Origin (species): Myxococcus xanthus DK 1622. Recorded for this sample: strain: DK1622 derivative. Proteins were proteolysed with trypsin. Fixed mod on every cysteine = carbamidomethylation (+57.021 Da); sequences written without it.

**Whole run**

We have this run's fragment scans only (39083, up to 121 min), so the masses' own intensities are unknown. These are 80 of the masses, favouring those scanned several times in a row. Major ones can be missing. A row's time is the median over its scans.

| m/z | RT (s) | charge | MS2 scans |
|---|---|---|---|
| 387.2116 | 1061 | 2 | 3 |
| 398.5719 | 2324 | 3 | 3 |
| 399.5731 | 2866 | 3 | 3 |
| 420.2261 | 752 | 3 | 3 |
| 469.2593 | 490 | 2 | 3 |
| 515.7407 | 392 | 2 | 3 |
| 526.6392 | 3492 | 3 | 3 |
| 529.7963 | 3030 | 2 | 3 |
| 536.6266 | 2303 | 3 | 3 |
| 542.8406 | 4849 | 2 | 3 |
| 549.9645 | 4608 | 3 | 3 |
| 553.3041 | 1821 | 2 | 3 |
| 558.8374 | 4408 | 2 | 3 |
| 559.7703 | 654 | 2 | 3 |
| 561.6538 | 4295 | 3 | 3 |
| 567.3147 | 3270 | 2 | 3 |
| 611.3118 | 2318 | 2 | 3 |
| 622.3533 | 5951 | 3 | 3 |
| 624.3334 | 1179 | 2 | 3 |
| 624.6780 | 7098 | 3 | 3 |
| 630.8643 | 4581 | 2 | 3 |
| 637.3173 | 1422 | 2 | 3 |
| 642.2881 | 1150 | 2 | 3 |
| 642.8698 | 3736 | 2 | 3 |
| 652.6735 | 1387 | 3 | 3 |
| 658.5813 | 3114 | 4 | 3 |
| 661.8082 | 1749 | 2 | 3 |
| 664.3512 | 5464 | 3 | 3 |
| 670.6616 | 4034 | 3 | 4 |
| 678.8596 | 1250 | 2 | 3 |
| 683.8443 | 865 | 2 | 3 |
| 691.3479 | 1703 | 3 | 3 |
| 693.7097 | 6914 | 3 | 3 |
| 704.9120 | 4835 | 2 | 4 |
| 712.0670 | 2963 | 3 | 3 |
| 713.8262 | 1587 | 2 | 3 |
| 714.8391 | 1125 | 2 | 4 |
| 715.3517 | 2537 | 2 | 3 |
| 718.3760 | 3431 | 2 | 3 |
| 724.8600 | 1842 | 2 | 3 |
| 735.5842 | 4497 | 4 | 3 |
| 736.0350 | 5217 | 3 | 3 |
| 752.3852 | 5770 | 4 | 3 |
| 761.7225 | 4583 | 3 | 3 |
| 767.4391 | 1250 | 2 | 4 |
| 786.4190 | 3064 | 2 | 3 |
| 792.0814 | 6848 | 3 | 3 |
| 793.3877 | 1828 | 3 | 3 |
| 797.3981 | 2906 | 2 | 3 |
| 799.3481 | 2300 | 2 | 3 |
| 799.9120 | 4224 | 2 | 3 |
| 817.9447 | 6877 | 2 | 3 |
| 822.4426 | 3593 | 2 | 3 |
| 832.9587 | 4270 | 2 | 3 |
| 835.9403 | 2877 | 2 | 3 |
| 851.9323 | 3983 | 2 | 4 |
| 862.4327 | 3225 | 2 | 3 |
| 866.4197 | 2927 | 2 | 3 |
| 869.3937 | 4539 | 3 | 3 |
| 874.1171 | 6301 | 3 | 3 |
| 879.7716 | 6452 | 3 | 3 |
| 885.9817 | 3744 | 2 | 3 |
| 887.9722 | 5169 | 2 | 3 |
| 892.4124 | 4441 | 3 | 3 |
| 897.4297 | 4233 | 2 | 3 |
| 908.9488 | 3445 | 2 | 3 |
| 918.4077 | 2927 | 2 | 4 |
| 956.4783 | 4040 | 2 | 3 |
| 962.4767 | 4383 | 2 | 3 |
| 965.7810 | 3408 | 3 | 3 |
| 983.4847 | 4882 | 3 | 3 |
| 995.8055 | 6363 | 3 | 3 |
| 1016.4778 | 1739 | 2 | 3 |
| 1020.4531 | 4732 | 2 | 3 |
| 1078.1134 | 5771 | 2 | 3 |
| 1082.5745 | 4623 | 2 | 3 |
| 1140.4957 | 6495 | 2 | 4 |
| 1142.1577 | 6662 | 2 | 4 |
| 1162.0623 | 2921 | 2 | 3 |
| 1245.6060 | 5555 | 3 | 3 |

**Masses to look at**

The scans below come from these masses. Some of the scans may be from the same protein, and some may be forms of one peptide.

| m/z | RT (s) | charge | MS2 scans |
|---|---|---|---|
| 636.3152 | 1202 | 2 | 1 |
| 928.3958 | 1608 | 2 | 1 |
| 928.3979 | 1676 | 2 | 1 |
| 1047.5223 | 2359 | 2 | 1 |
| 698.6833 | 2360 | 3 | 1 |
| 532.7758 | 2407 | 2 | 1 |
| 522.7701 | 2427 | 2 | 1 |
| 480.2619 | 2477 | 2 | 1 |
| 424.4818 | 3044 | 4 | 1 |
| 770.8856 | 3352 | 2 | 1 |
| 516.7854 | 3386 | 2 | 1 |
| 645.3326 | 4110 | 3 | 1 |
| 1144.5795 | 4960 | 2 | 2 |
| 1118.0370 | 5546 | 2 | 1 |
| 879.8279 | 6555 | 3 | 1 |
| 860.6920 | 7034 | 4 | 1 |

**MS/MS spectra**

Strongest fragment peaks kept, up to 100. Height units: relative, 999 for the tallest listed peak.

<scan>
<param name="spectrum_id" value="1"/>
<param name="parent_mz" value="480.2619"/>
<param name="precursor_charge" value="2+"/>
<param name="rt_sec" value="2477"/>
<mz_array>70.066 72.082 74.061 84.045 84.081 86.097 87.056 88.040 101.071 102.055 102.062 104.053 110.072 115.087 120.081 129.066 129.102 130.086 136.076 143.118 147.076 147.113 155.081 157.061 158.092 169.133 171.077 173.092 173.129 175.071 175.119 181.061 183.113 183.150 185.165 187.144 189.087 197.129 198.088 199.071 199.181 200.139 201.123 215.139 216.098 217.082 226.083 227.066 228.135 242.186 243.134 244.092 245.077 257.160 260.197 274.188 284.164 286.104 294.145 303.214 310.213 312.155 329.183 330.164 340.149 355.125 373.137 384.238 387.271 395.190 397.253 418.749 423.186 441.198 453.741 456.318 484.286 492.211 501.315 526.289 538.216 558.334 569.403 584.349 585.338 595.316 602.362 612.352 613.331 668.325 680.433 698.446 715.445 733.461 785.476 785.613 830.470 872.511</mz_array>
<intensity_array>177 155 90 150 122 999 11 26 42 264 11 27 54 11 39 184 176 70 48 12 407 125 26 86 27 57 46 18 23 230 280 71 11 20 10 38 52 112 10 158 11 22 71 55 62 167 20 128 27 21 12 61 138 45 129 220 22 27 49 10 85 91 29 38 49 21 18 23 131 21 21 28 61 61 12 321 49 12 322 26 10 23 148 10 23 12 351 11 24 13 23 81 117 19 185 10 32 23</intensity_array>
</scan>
Peptide candidates:
1) EDLTNIVR, 0.99
Protein: Methyl-accepting chemotaxis protein DifA (difA, Q1CXR0)
Explained peaks:
72.082: imm(V)
74.061: imm(T)
84.045: imm(E-18)
86.097: imm(L/I)
87.056: imm(N)
88.040: imm(D)
102.055: a1
158.092: y1-17
175.119: y1
187.144: int(LT-28)
197.129: int(LT-18)
198.088: int(TN-18)
200.139: int(NI-28)
215.139: int(LT)
216.098: int(TN)
217.082: a2
227.066: b2-18
228.135: int(NI)
245.077: b2
257.160: y2-17
274.188: y2
329.183: int(LTN)
330.164: a3
340.149: b3-18
387.271: y3
441.198: b4-18
484.286: y4-17
501.315: y4
584.349: y5-18
585.338: y5-17
602.362: y5
668.325: b6-18
715.445: y6
830.470: y7
Probably mixed in: SSSELPVLK (2+), giving y1 147.113, b2 175.071, y2 260.197, y4 456.318, y5 569.403, y6 698.446, y7 785.476, y8 872.511

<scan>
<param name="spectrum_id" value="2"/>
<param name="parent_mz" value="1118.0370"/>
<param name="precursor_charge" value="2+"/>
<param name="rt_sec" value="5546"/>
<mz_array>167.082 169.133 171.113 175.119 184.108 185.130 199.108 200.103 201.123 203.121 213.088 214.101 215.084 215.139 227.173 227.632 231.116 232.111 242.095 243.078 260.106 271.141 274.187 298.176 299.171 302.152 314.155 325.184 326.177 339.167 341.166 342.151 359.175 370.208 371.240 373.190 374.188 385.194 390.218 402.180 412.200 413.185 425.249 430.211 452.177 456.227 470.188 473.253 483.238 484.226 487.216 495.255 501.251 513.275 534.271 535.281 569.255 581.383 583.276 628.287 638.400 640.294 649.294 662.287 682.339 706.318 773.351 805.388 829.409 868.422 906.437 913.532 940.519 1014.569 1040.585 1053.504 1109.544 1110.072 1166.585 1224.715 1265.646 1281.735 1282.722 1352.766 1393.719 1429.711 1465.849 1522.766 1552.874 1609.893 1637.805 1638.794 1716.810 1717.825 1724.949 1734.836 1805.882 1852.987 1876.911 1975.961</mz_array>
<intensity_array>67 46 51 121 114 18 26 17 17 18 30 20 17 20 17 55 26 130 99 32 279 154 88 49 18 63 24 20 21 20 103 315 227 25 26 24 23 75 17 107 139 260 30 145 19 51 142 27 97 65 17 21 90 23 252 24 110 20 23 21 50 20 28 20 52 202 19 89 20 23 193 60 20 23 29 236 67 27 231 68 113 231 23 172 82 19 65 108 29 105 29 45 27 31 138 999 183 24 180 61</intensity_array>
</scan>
Peptide candidates:
1) QMVAAPDEQVLFTVGDMEVR, 0.90
Protein: Hypothetical adventurous gliding motility protein AgmN (agmN, Q1DBP8)
Explained peaks:
171.113: int(VA)
175.119: y1
201.123: int(TV)
203.121: int(MV-28)
213.088: int(PD)
231.116: int(MV)
232.111: a2
242.095: b2-18
243.078: b2-17
260.106: b2
274.187: y2
302.152: int(MVA)
341.166: b3-18
342.151: b3-17
359.175: b3
373.190: int(MVAA)
412.200: b4-18
413.185: b4-17
430.211: b4
470.188: int(PDEQ)
473.253: a5
483.238: b5-18
484.226: b5-17
501.251: b5
534.271: y4
569.255: int(PDEQV)
649.294: y5
682.339: int(PDEQVL)
706.318: y6
805.388: y7
906.437: y8
1053.504: y9
1109.544: p-17(2+)
1166.585: y10
1265.646: y11
1393.719: y12
1522.766: y13
1637.805: y14
1638.794: y14+i
1716.810: y15-18
1717.825: y15-17
1734.836: y15
1805.882: y16
1876.911: y17
1975.961: y18

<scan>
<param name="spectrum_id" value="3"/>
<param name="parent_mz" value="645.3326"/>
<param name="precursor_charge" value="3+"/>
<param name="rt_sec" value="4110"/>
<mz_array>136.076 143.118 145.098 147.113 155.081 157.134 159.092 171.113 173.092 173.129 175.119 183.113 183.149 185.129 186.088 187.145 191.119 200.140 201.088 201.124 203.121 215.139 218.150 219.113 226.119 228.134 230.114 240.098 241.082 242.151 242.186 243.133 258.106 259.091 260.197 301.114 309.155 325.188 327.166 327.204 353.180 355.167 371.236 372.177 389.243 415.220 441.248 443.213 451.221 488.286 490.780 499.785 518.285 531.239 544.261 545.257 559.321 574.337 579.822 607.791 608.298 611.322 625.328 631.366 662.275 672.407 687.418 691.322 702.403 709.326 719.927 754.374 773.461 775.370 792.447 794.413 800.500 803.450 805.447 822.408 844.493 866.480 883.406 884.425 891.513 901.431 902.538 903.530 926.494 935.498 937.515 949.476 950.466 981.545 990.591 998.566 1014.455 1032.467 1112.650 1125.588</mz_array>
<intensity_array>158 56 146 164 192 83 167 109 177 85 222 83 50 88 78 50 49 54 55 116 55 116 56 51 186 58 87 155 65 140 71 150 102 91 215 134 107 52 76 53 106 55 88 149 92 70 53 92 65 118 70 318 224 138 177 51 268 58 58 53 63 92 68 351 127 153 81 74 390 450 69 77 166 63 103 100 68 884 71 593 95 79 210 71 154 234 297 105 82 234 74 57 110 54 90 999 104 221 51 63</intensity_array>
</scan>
Peptide candidates:
1) EQLKGSEEMVTAIEEIK, 0.99
Protein: Methyl-accepting chemotaxis protein DifA (difA, Q1CXR0)
Explained peaks:
147.113: y1
230.114: a2
240.098: b2-18
241.082: b2-17
242.186: y2-18
258.106: b2
260.197: y2
353.180: b3-18
372.177: int(IEE)
389.243: y3
415.220: int(TAIE)
443.213: int(AIEE)
451.221: b8(2+)
518.285: y4
607.791: b11-18(2+)
608.298: b11-18(2+)+i
625.328: b6-18
631.366: y5
702.403: y6
754.374: b7-18
803.450: y7
901.431: b8
1014.455: b9-18
1032.467: b9

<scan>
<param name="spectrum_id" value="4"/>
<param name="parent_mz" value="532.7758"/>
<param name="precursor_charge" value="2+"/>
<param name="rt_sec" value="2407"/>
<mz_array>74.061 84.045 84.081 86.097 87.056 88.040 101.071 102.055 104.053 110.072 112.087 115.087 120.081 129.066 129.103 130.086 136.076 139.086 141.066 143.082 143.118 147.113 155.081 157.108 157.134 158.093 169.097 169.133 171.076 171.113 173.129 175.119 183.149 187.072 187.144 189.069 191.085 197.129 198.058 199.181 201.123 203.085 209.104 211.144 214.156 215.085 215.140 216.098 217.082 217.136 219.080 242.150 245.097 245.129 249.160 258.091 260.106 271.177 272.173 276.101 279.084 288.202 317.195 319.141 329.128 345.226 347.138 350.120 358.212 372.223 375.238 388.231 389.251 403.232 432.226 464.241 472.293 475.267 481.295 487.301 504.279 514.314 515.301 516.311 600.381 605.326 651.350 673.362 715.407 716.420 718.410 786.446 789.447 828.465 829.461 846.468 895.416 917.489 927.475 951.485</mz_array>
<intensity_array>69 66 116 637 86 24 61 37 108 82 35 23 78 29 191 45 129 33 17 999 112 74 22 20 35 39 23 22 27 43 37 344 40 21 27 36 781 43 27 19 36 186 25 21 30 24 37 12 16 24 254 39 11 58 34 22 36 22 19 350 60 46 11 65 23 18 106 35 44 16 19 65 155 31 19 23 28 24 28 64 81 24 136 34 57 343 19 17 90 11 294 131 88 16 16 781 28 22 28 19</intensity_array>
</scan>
Peptide candidates:
1) SMGAITDTIR, 0.99
Protein: Methyl-accepting chemotaxis protein DifA (difA, Q1CXR0)
Explained peaks:
74.061: imm(T)
86.097: imm(L/I)
88.040: imm(D)
101.071: int(GA-28)
104.053: imm(M)
112.087: imm(R-17)
129.066: int(GA)
157.108: y1-18
158.093: y1-17
175.119: y1
187.144: int(IT-28)
189.069: int(MG)
191.085: a2
197.129: int(IT-18)
215.140: int(IT)
217.082: int(TD)
219.080: b2
242.150: int(GAI)
258.091: b3-18
260.106: int(MGA)
271.177: y2-17
276.101: b3
288.202: y2
319.141: a4
329.128: b4-18
347.138: b4
372.223: y3-17
389.251: y3
504.279: y4
605.326: y5
718.410: y6
789.447: y7
828.465: y8-18
846.468: y8

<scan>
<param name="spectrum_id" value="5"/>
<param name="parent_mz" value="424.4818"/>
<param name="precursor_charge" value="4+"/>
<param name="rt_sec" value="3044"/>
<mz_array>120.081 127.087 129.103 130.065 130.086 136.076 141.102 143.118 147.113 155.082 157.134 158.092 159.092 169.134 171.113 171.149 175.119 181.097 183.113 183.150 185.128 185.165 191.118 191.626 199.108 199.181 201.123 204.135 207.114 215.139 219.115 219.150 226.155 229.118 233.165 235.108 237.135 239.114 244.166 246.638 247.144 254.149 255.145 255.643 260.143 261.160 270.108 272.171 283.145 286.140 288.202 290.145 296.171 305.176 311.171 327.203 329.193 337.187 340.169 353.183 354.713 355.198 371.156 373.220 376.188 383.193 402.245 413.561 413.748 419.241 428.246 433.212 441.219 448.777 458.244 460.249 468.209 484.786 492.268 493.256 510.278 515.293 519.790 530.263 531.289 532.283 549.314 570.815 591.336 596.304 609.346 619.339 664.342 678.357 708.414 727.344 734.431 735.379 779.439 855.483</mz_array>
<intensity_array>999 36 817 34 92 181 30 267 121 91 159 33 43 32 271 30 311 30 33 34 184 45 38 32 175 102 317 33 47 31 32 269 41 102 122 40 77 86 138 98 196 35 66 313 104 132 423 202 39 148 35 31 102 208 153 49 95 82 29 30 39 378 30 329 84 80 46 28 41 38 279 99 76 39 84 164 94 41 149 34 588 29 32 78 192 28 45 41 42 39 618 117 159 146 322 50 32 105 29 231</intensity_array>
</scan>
Peptide candidates:
1) MKPTPGDIFVVHTPR, 0.99
Protein: Hypothetical adventurous gliding motility protein AgmN (agmN, Q1DBP8)
Explained peaks:
120.081: imm(F)
127.087: int(PG-28)
155.082: int(PG)
158.092: y1-17
171.113: int(PT-28)
175.119: y1
181.097: int(PT-18)
199.108: int(PT)
201.123: int(DI-28)
219.150: int(FV-28)
226.155: int(KP)
229.118: int(DI)
233.165: int(IF-28)
237.135: int(VH)
239.114: int(HT)
246.638: y4-18(2+)
247.144: int(FV)
255.145: y2-17
255.643: y4(2+)
260.143: b2
261.160: int(IF)
270.108: int(PGD)
272.171: y2
286.140: int(GDI)
296.171: y5-18(2+)
305.176: y5(2+)
327.203: int(KPT)
340.169: b3-17
353.183: int(PTPG)
354.713: y6(2+)
371.156: int(TPGD)
373.220: y3
376.188: int(DIF)
383.193: int(PGDI)
419.241: y7-18(2+)
428.246: y7(2+)
433.212: int(GDIF)
441.219: b4-17
458.244: b4
468.209: int(PTPGD)
484.786: y8(2+)
492.268: y4-18
493.256: y4-17
510.278: y4
530.263: int(PGDIF)
570.815: y10(2+)
591.336: y5-18
609.346: y5
619.339: y11(2+)
708.414: y6
727.344: b7
855.483: y7

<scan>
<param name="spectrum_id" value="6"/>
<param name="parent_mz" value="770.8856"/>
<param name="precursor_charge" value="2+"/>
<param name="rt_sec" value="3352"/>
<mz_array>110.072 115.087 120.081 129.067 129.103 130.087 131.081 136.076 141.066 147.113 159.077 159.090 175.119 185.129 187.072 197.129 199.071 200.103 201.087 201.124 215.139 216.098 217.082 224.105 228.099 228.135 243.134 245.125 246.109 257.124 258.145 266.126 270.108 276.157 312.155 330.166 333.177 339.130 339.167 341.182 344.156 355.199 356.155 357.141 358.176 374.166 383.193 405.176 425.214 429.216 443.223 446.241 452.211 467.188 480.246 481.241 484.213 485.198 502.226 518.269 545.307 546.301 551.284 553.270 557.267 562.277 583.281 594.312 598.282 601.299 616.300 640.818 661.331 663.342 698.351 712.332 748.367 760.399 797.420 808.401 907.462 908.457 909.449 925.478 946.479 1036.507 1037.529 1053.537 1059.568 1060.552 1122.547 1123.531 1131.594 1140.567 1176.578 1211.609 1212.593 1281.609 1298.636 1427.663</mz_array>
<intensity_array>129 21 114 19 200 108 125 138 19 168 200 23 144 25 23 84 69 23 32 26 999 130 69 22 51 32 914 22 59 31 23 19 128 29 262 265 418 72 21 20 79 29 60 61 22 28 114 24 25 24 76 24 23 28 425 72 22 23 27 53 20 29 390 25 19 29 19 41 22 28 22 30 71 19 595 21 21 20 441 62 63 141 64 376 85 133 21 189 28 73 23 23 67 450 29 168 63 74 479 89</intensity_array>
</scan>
Peptide candidates:
1) IESASQQVFAFGEK, 0.99
Protein: Methyl-accepting chemotaxis protein DifA (difA, Q1CXR0)
Explained peaks:
120.081: imm(F)
129.103: y1-18
130.087: y1-17
131.081: int(SA-28)
141.066: int(SA-18)
147.113: y1
159.077: int(SA)
187.072: int(GE)
199.071: int(ES-18)
215.139: a2
216.098: int(SQ)
217.082: int(ES)
228.099: int(SAS-18)
228.135: int(QV)
243.134: b2
246.109: int(SAS)
257.124: int(QQ)
258.145: y2-18
276.157: y2
312.155: b3-18
330.166: b3
333.177: y3
344.156: int(SQQ)
374.166: int(SASQ)
383.193: b4-18
405.176: int(AFGE)
443.223: int(SQQV)
446.241: int(QVFA)
480.246: y4
518.269: y9-18(2+)
551.284: y5
562.277: y10-17(2+)
598.282: b6-18
616.300: b6
640.818: y12-18(2+)
698.351: y6
797.420: y7
907.462: y8-18
908.457: y8-17
925.478: y8
1036.507: y9-17
1053.537: y9
1140.567: y10
1211.609: y11
1281.609: y12-17
1298.636: y12

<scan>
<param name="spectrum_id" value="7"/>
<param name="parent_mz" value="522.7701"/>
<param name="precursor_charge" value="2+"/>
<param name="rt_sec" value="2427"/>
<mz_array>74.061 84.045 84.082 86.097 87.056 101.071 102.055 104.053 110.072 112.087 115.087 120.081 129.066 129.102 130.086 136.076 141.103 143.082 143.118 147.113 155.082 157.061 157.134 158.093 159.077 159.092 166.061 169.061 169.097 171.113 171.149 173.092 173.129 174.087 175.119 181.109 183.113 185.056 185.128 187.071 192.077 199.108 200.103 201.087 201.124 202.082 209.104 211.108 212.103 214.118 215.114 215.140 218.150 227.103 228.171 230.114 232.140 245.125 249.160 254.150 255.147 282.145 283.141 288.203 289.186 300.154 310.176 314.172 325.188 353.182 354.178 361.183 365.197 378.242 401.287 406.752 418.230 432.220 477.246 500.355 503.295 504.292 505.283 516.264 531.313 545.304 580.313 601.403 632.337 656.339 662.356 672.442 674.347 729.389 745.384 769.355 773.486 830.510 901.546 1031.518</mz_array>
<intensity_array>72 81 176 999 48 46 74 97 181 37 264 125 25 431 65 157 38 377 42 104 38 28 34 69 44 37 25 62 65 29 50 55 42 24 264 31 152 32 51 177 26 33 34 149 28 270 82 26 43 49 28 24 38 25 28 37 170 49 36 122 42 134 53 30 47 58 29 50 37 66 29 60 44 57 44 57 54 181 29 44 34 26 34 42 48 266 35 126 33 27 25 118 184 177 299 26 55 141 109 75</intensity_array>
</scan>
Peptide candidates:
1) EGIAELAEGR, 0.99
Protein: Methyl-accepting chemotaxis protein DifA (difA, Q1CXR0)
Explained peaks:
84.045: imm(E-18)
86.097: imm(L/I)
102.055: a1
112.087: imm(R-17)
158.093: y1-17
159.077: a2
169.061: b2-18
175.119: y1
187.071: b2
215.114: y2-17
232.140: y2
282.145: b3-18
300.154: b3
314.172: int(IAE)
353.182: b4-18
361.183: y3
432.220: y4
545.304: y5
656.339: y6-18
674.347: y6
745.384: y7
Probably mixed in: AAAGTATVLLR (2+), giving b2 143.082, b3 214.118, y2 288.203, y3 401.287, y4 500.355, y5 601.403, y6 672.442, y7 773.486, y8 830.510, y9 901.546

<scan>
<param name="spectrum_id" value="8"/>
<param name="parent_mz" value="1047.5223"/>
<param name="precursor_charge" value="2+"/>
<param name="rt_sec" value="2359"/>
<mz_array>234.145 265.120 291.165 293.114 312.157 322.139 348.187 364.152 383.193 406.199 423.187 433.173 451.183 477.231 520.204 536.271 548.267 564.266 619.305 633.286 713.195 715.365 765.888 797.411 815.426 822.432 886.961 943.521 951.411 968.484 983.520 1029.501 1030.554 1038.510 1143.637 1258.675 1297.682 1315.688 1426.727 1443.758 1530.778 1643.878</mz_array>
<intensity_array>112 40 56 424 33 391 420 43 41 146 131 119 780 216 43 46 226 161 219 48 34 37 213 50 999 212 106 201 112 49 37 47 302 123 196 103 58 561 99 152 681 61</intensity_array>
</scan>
Peptide candidates:
1) SAYEISQGDLSKPVAAEGGSK, 0.99
Protein: Methyl-accepting chemotaxis protein DifA (difA, Q1CXR0)
Explained peaks:
234.145: y2
265.120: int(YE-28)
291.165: y3
293.114: int(YE)
322.139: b3
348.187: y4
364.152: int(AYE)
406.199: int(YEI)
423.187: a4
433.173: b4-18
451.183: b4
477.231: y5
536.271: a5
548.267: y6
564.266: b5
619.305: y7
633.286: b6-18
765.888: y16(2+)
797.411: y9-18
815.426: y9
822.432: y17(2+)
886.961: y18(2+)
943.521: y10
951.411: b9
968.484: y19(2+)
1030.554: y11
1038.510: p-18(2+)
1143.637: y12
1258.675: y13
1297.682: y14-18
1315.688: y14
1426.727: y15-17
1530.778: y16

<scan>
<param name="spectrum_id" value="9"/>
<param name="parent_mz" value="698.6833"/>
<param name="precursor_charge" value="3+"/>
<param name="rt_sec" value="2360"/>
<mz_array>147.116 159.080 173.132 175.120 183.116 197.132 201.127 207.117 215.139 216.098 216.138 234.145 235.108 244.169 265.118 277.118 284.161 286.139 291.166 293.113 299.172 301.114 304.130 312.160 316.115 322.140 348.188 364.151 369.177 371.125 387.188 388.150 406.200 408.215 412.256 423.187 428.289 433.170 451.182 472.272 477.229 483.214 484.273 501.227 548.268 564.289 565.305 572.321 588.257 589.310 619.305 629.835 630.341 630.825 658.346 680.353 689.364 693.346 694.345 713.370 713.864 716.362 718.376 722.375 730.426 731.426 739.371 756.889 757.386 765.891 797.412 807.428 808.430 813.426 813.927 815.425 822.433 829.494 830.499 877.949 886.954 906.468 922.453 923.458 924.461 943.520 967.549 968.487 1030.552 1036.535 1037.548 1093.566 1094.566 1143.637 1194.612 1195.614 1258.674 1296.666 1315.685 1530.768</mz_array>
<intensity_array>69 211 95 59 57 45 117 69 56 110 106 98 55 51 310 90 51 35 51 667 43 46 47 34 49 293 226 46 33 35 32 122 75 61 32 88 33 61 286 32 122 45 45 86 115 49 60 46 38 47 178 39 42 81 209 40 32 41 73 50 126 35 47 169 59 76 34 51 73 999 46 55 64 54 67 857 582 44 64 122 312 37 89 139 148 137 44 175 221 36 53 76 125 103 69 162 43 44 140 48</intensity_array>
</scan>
Same neutral mass as scan 8, in a different charge state and at about the same time. Shared peaks include scan 8's y12, y13, y14, y16, y16(2+), y17(2+), y18(2+) and y19(2+).
Peptide candidates:
1) SAYEISQGDLSKPVAAEGGSK, 0.99
Protein: Methyl-accepting chemotaxis protein DifA (difA, Q1CXR0)
Explained peaks:
216.098: int(SQ)
234.145: y2
235.108: int(AY)
265.118: int(YE-28)
286.139: int(GDL)
291.166: y3
293.113: int(YE)
301.114: int(QGD)
304.130: b3-18
322.140: b3
348.188: y4
364.151: int(AYE)
406.200: int(YEI)
408.215: y9(2+)
412.256: int(SKPV)
423.187: a4
433.170: b4-18
451.182: b4
477.229: y5
548.268: y6
572.321: y12(2+)
619.305: y7
629.835: y13(2+)
630.341: y13(2+)+i
658.346: y14(2+)
713.370: y15-18(2+)
713.864: y15-17(2+)
718.376: y8
722.375: y15(2+)
756.889: y16-18(2+)
757.386: y16-18(2+)+i
765.891: y16(2+)
797.412: y9-18
813.426: y17-18(2+)
813.927: y17-17(2+)
815.425: y9
822.433: y17(2+)
877.949: y18-18(2+)
886.954: y18(2+)
943.520: y10
968.487: y19(2+)
1030.552: y11
1143.637: y12
1258.674: y13
1315.685: y14
1530.768: y16

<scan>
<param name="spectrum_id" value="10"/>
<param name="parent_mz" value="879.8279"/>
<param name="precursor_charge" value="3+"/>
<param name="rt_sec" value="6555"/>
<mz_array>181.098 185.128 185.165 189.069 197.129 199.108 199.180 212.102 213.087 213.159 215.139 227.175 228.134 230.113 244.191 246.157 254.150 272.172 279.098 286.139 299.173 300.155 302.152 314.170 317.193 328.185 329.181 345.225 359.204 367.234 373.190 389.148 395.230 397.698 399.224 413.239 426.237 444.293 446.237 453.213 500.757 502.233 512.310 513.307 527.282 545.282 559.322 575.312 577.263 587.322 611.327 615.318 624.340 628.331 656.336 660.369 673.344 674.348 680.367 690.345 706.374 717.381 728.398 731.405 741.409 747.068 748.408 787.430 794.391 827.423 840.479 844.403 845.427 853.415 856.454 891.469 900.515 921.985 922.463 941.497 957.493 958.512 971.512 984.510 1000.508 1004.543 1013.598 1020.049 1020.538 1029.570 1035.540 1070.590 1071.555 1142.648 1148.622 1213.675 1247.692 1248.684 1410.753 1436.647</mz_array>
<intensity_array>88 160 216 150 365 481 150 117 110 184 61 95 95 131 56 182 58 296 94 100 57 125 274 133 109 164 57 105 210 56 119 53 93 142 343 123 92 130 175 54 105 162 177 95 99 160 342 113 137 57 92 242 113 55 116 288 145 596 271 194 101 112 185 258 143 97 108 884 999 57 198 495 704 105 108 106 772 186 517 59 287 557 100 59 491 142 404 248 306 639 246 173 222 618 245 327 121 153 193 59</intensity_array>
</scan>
Peptide candidates:
1) IVDAITQVAQQTNLLALNATIEAAR, 0.99
Protein: Methyl-accepting chemotaxis protein DifA (difA, Q1CXR0)
Explained peaks:
185.165: a2
213.159: b2
246.157: y2
286.139: int(VDA)
299.173: int(QVA)
300.155: int(DAI)
314.170: int(IEA)
317.193: y3
328.185: b3
329.181: int(TQV)
399.224: b4
446.237: y4
512.310: b5
559.322: y5
660.369: y6
731.405: y7
741.409: b7
840.479: b8
941.497: y9-17
1004.543: y19-17(2+)
1029.570: y10
1142.648: y11

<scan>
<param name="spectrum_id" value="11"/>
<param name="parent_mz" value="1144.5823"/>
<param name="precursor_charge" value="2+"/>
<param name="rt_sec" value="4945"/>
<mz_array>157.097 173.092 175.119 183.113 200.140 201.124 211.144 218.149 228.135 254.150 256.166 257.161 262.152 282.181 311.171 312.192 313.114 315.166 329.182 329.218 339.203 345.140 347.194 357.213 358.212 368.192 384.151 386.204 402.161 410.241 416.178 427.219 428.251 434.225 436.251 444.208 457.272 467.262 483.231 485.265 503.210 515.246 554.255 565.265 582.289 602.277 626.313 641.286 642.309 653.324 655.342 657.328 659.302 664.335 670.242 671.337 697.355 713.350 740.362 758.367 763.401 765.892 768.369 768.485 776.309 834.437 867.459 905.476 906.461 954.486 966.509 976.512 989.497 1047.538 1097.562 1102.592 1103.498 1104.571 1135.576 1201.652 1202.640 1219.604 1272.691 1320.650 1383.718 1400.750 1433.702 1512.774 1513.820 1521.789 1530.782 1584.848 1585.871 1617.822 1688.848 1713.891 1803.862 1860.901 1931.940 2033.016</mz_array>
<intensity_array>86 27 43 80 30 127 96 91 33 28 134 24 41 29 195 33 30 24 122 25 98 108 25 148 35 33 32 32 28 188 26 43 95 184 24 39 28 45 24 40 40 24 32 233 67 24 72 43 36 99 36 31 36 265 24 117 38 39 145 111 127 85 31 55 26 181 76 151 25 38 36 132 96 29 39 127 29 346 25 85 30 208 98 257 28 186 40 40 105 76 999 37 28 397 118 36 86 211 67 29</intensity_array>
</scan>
Peptide candidates:
1) GVVTAGNASPLTDGAAAAVVMSEAK at M+1, 0.90
Protein: acetyl-CoA C-acyltransferase (MXAN_5135, Q1D234)
Explained peaks:
157.097: b2
173.092: int(TA)
200.140: y2-18
201.124: y2-17
211.144: int(PL)
218.149: y2
256.166: b3
312.192: int(PLT)
329.182: y3-18
329.218: a4
339.203: b4-18
345.140: int(TDGA)
347.194: y3
357.213: b4
410.241: b5-18
427.219: int(PLTD)
428.251: b5
434.225: y4
467.262: b6-18
485.265: b6
565.265: y5
582.289: b7-17
653.324: b8-17
664.335: y6
740.362: b9-17
763.401: y7
765.892: y16(2+)
834.437: y8
905.476: y9
976.512: y10
1047.538: y11
1104.571: y12
1135.576: p-17(2+)
1219.604: y13
1320.650: y14
1512.774: y16-18
1530.782: y16
1617.822: y17
1688.848: y18

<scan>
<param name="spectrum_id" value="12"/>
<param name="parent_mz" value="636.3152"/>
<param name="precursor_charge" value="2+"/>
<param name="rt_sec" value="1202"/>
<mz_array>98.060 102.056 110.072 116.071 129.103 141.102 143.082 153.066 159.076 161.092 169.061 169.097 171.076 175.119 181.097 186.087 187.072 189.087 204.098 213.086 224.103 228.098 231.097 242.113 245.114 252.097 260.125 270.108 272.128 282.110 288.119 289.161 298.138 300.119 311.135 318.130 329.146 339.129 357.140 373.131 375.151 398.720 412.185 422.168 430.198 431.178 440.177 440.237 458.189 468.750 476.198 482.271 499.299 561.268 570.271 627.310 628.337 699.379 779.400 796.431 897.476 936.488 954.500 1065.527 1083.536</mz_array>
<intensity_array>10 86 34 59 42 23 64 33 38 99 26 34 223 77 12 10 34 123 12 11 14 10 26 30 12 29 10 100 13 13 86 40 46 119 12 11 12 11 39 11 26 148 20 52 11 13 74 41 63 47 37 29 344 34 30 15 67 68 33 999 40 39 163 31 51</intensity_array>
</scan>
Peptide candidates:
1) STEGTPAEPLNR, 0.99
Protein: Hypothetical adventurous gliding motility protein AgmN (agmN, Q1DBP8)
Explained peaks:
102.056: imm(E)
141.102: int(PA-28)
159.076: int(GT)
161.092: a2
169.061: int(EG-18)
169.097: int(PA)
171.076: b2-18
175.119: y1
187.072: int(EG)
189.087: b2
213.086: int(TE-18)
231.097: int(TE)
270.108: int(TEG-18)
288.119: int(TEG)
289.161: y2
298.138: int(PAE)
300.119: b3-18
318.130: b3
357.140: b4-18
375.151: b4
398.720: y7(2+)
440.237: y8-18(2+)
458.189: b5-18
468.750: y9-18(2+)
476.198: b5
482.271: y4-17
499.299: y4
627.310: p-18(2+)
628.337: y5
699.379: y6
779.400: y7-17
796.431: y7
897.476: y8
936.488: y9-18
954.500: y9
1065.527: y10-18
1083.536: y10

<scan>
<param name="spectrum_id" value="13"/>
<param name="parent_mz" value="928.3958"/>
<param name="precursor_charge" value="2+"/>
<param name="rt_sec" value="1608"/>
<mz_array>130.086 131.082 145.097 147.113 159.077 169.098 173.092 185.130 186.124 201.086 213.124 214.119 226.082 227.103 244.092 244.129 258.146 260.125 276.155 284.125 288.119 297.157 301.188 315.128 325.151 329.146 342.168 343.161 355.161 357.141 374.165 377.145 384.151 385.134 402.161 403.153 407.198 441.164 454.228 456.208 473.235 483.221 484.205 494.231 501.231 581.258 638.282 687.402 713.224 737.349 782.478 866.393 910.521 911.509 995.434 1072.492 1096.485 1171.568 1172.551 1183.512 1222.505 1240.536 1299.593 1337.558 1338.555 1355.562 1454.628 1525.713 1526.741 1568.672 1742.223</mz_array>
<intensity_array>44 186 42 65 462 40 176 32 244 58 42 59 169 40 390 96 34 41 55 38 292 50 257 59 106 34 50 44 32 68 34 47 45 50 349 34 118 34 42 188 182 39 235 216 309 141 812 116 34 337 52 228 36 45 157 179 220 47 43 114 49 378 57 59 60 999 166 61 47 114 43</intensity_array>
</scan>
Peptide candidates:
1) SAENVN[Deamidated]GSTEEVGSSMEK, 0.99
Protein: Methyl-accepting chemotaxis protein DifA (difA, Q1CXR0)
Explained peaks:
130.086: y1-17
131.082: a2
147.113: y1
159.077: b2
173.092: int(AE-28)
186.124: int(NV-28)
201.086: int(AE)
214.119: int(NV)
226.082: int(EN-18)
244.092: int(EN)
244.129: int(VGS)
258.146: y2-18
260.125: a3
276.155: y2
288.119: b3
315.128: int(AEN)
325.151: int(ENV-18)
329.146: int(NVN[Deamidated])
343.161: int(ENV)
374.165: a4
384.151: b4-18
385.134: b4-17
402.161: b4
407.198: y3
473.235: a5
483.221: b5-18
484.205: b5-17
494.231: y4
501.231: b5
581.258: y5
638.282: y6
737.349: y7
866.393: y8
995.434: y9
1096.485: y10
1183.512: y11
1240.536: y12
1337.558: y13-18
1338.555: y13-18+i
1355.562: y13
1454.628: y14
1568.672: y15

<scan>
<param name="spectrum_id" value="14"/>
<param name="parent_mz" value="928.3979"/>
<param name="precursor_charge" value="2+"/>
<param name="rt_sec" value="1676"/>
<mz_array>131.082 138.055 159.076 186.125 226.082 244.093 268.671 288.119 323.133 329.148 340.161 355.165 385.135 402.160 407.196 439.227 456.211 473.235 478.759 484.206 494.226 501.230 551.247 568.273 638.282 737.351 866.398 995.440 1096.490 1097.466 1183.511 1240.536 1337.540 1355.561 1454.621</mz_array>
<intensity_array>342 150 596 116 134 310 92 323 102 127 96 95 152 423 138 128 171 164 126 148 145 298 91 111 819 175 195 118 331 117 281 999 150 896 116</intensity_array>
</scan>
Same precursor as scan 13. Shared peaks include that scan's y7, y8, y9, y10, y11, y12, y13 and y14.
Peptide candidates:
1) SAENVN[Deamidated]GSTEEVGSSMEK, 0.90
Protein: Methyl-accepting chemotaxis protein DifA (difA, Q1CXR0)
Explained peaks:
131.082: a2
159.076: b2
226.082: int(EN-18)
244.093: int(EN)
288.119: b3
329.148: int(NVN[Deamidated])
385.135: b4-17
402.160: b4
407.196: y3
473.235: a5
484.206: b5-17
494.226: y4
501.230: b5
638.282: y6
737.351: y7
866.398: y8
995.440: y9
1096.490: y10
1183.511: y11
1240.536: y12
1337.540: y13-18
1355.561: y13
1454.621: y14

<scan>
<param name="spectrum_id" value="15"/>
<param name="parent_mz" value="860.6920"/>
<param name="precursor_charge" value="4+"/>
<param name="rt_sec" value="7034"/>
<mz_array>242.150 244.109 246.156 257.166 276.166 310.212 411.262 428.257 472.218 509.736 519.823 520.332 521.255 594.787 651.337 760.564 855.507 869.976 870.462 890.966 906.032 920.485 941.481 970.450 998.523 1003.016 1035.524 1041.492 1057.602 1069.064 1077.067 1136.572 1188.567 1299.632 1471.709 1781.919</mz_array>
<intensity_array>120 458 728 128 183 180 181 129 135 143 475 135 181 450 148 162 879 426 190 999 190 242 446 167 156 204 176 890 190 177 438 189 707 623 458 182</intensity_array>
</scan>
Peptide candidates:
1) AVSEGDRSPAAFVSALTPIVTAYTDGFNKLDAR, 0.90
Protein: Hypothetical adventurous gliding motility protein AgmN (agmN, Q1DBP8)
Explained peaks:
246.156: y2
310.212: int(PIV)
411.262: int(TPIV)
521.255: b11(2+)
594.787: b12(2+)
890.966: y16(2+)
941.481: y17(2+)
970.450: b10
1035.524: y9
1041.492: b11
1077.067: y20(2+)
1136.572: y10
1188.567: b12
1299.632: y11
1471.709: y13

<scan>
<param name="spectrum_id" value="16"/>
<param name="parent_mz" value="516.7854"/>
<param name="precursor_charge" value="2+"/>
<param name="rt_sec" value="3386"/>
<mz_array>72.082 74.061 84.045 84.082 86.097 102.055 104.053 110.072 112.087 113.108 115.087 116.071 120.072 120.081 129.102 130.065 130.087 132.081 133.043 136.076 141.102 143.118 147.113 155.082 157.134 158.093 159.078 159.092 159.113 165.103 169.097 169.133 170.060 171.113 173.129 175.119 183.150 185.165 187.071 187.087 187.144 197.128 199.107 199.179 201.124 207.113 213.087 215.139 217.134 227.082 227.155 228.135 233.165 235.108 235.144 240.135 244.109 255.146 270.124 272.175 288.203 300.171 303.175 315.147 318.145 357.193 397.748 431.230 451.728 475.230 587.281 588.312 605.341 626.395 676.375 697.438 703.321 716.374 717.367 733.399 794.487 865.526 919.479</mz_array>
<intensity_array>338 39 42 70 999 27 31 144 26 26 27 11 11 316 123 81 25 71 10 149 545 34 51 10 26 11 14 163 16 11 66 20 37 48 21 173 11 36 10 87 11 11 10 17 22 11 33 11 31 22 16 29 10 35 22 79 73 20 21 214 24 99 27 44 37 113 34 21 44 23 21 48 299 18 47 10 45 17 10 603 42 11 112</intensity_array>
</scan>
Peptide candidates:
1) IWGAPGYLR, 0.99
Protein: Hypothetical adventurous gliding motility protein AgmN (agmN, Q1DBP8)
Explained peaks:
86.097: imm(L/I)
112.087: imm(R-17)
136.076: imm(Y)
141.102: int(AP-28)
155.082: int(PG)
158.093: y1-17
159.092: imm(W)
169.097: int(AP)
175.119: y1
244.109: int(WG)
272.175: a2
288.203: y2
300.171: b2
303.175: y5(2+)
315.147: int(WGA)
318.145: int(PGY)
357.193: b3
431.230: int(PGYL)
451.728: y8-17(2+)
588.312: y5-17
605.341: y5
676.375: y6
716.374: y7-17
733.399: y7
919.479: y8

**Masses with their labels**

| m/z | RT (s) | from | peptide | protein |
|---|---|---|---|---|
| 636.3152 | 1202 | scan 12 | STEGTPAEPLNR | agmN |
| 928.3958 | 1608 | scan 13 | SAENVN[Deamidated]GSTEEVGSSMEK | difA |
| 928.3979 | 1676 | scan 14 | SAENVN[Deamidated]GSTEEVGSSMEK | difA |
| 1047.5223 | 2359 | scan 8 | SAYEISQGDLSKPVAAEGGSK | difA |
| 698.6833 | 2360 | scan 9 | SAYEISQGDLSKPVAAEGGSK | difA |
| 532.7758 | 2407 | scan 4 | SMGAITDTIR | difA |
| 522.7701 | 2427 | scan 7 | EGIAELAEGR | difA |
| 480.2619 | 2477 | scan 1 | EDLTNIVR | difA |
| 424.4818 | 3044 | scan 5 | MKPTPGDIFVVHTPR | agmN |
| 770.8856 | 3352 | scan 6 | IESASQQVFAFGEK | difA |
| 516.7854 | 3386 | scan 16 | IWGAPGYLR | agmN |
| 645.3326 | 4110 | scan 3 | EQLKGSEEMVTAIEEIK | difA |
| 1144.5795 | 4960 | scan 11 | GVVTAGNASPLTDGAAAAVVMSEAK at M+1 | acetyl-CoA C-acyltransferase (Q1D234) |
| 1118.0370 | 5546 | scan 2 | QMVAAPDEQVLFTVGDMEVR | agmN |
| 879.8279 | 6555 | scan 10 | IVDAITQVAQQTNLLALNATIEAAR | difA |
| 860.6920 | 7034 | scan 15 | AVSEGDRSPAAFVSALTPIVTAYTDGFNKLDAR | agmN |

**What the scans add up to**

- Scans 1, 3, 4, 6, 7, 8, 9, 10, 13 and 14: 8 peptides of Methyl-accepting chemotaxis protein DifA (difA, Q1CXR0). These scans cover residues 63-83, 125-142, 210-223, 230-254, 303-330 and 345-361 of its 413 residues.
- Scans 2, 5, 12, 15 and 16: 5 peptides of Hypothetical adventurous gliding motility protein AgmN (agmN, Q1DBP8). These scans cover residues 1-15, 129-148, 304-312, 428-460 and 489-500 of its 513 residues.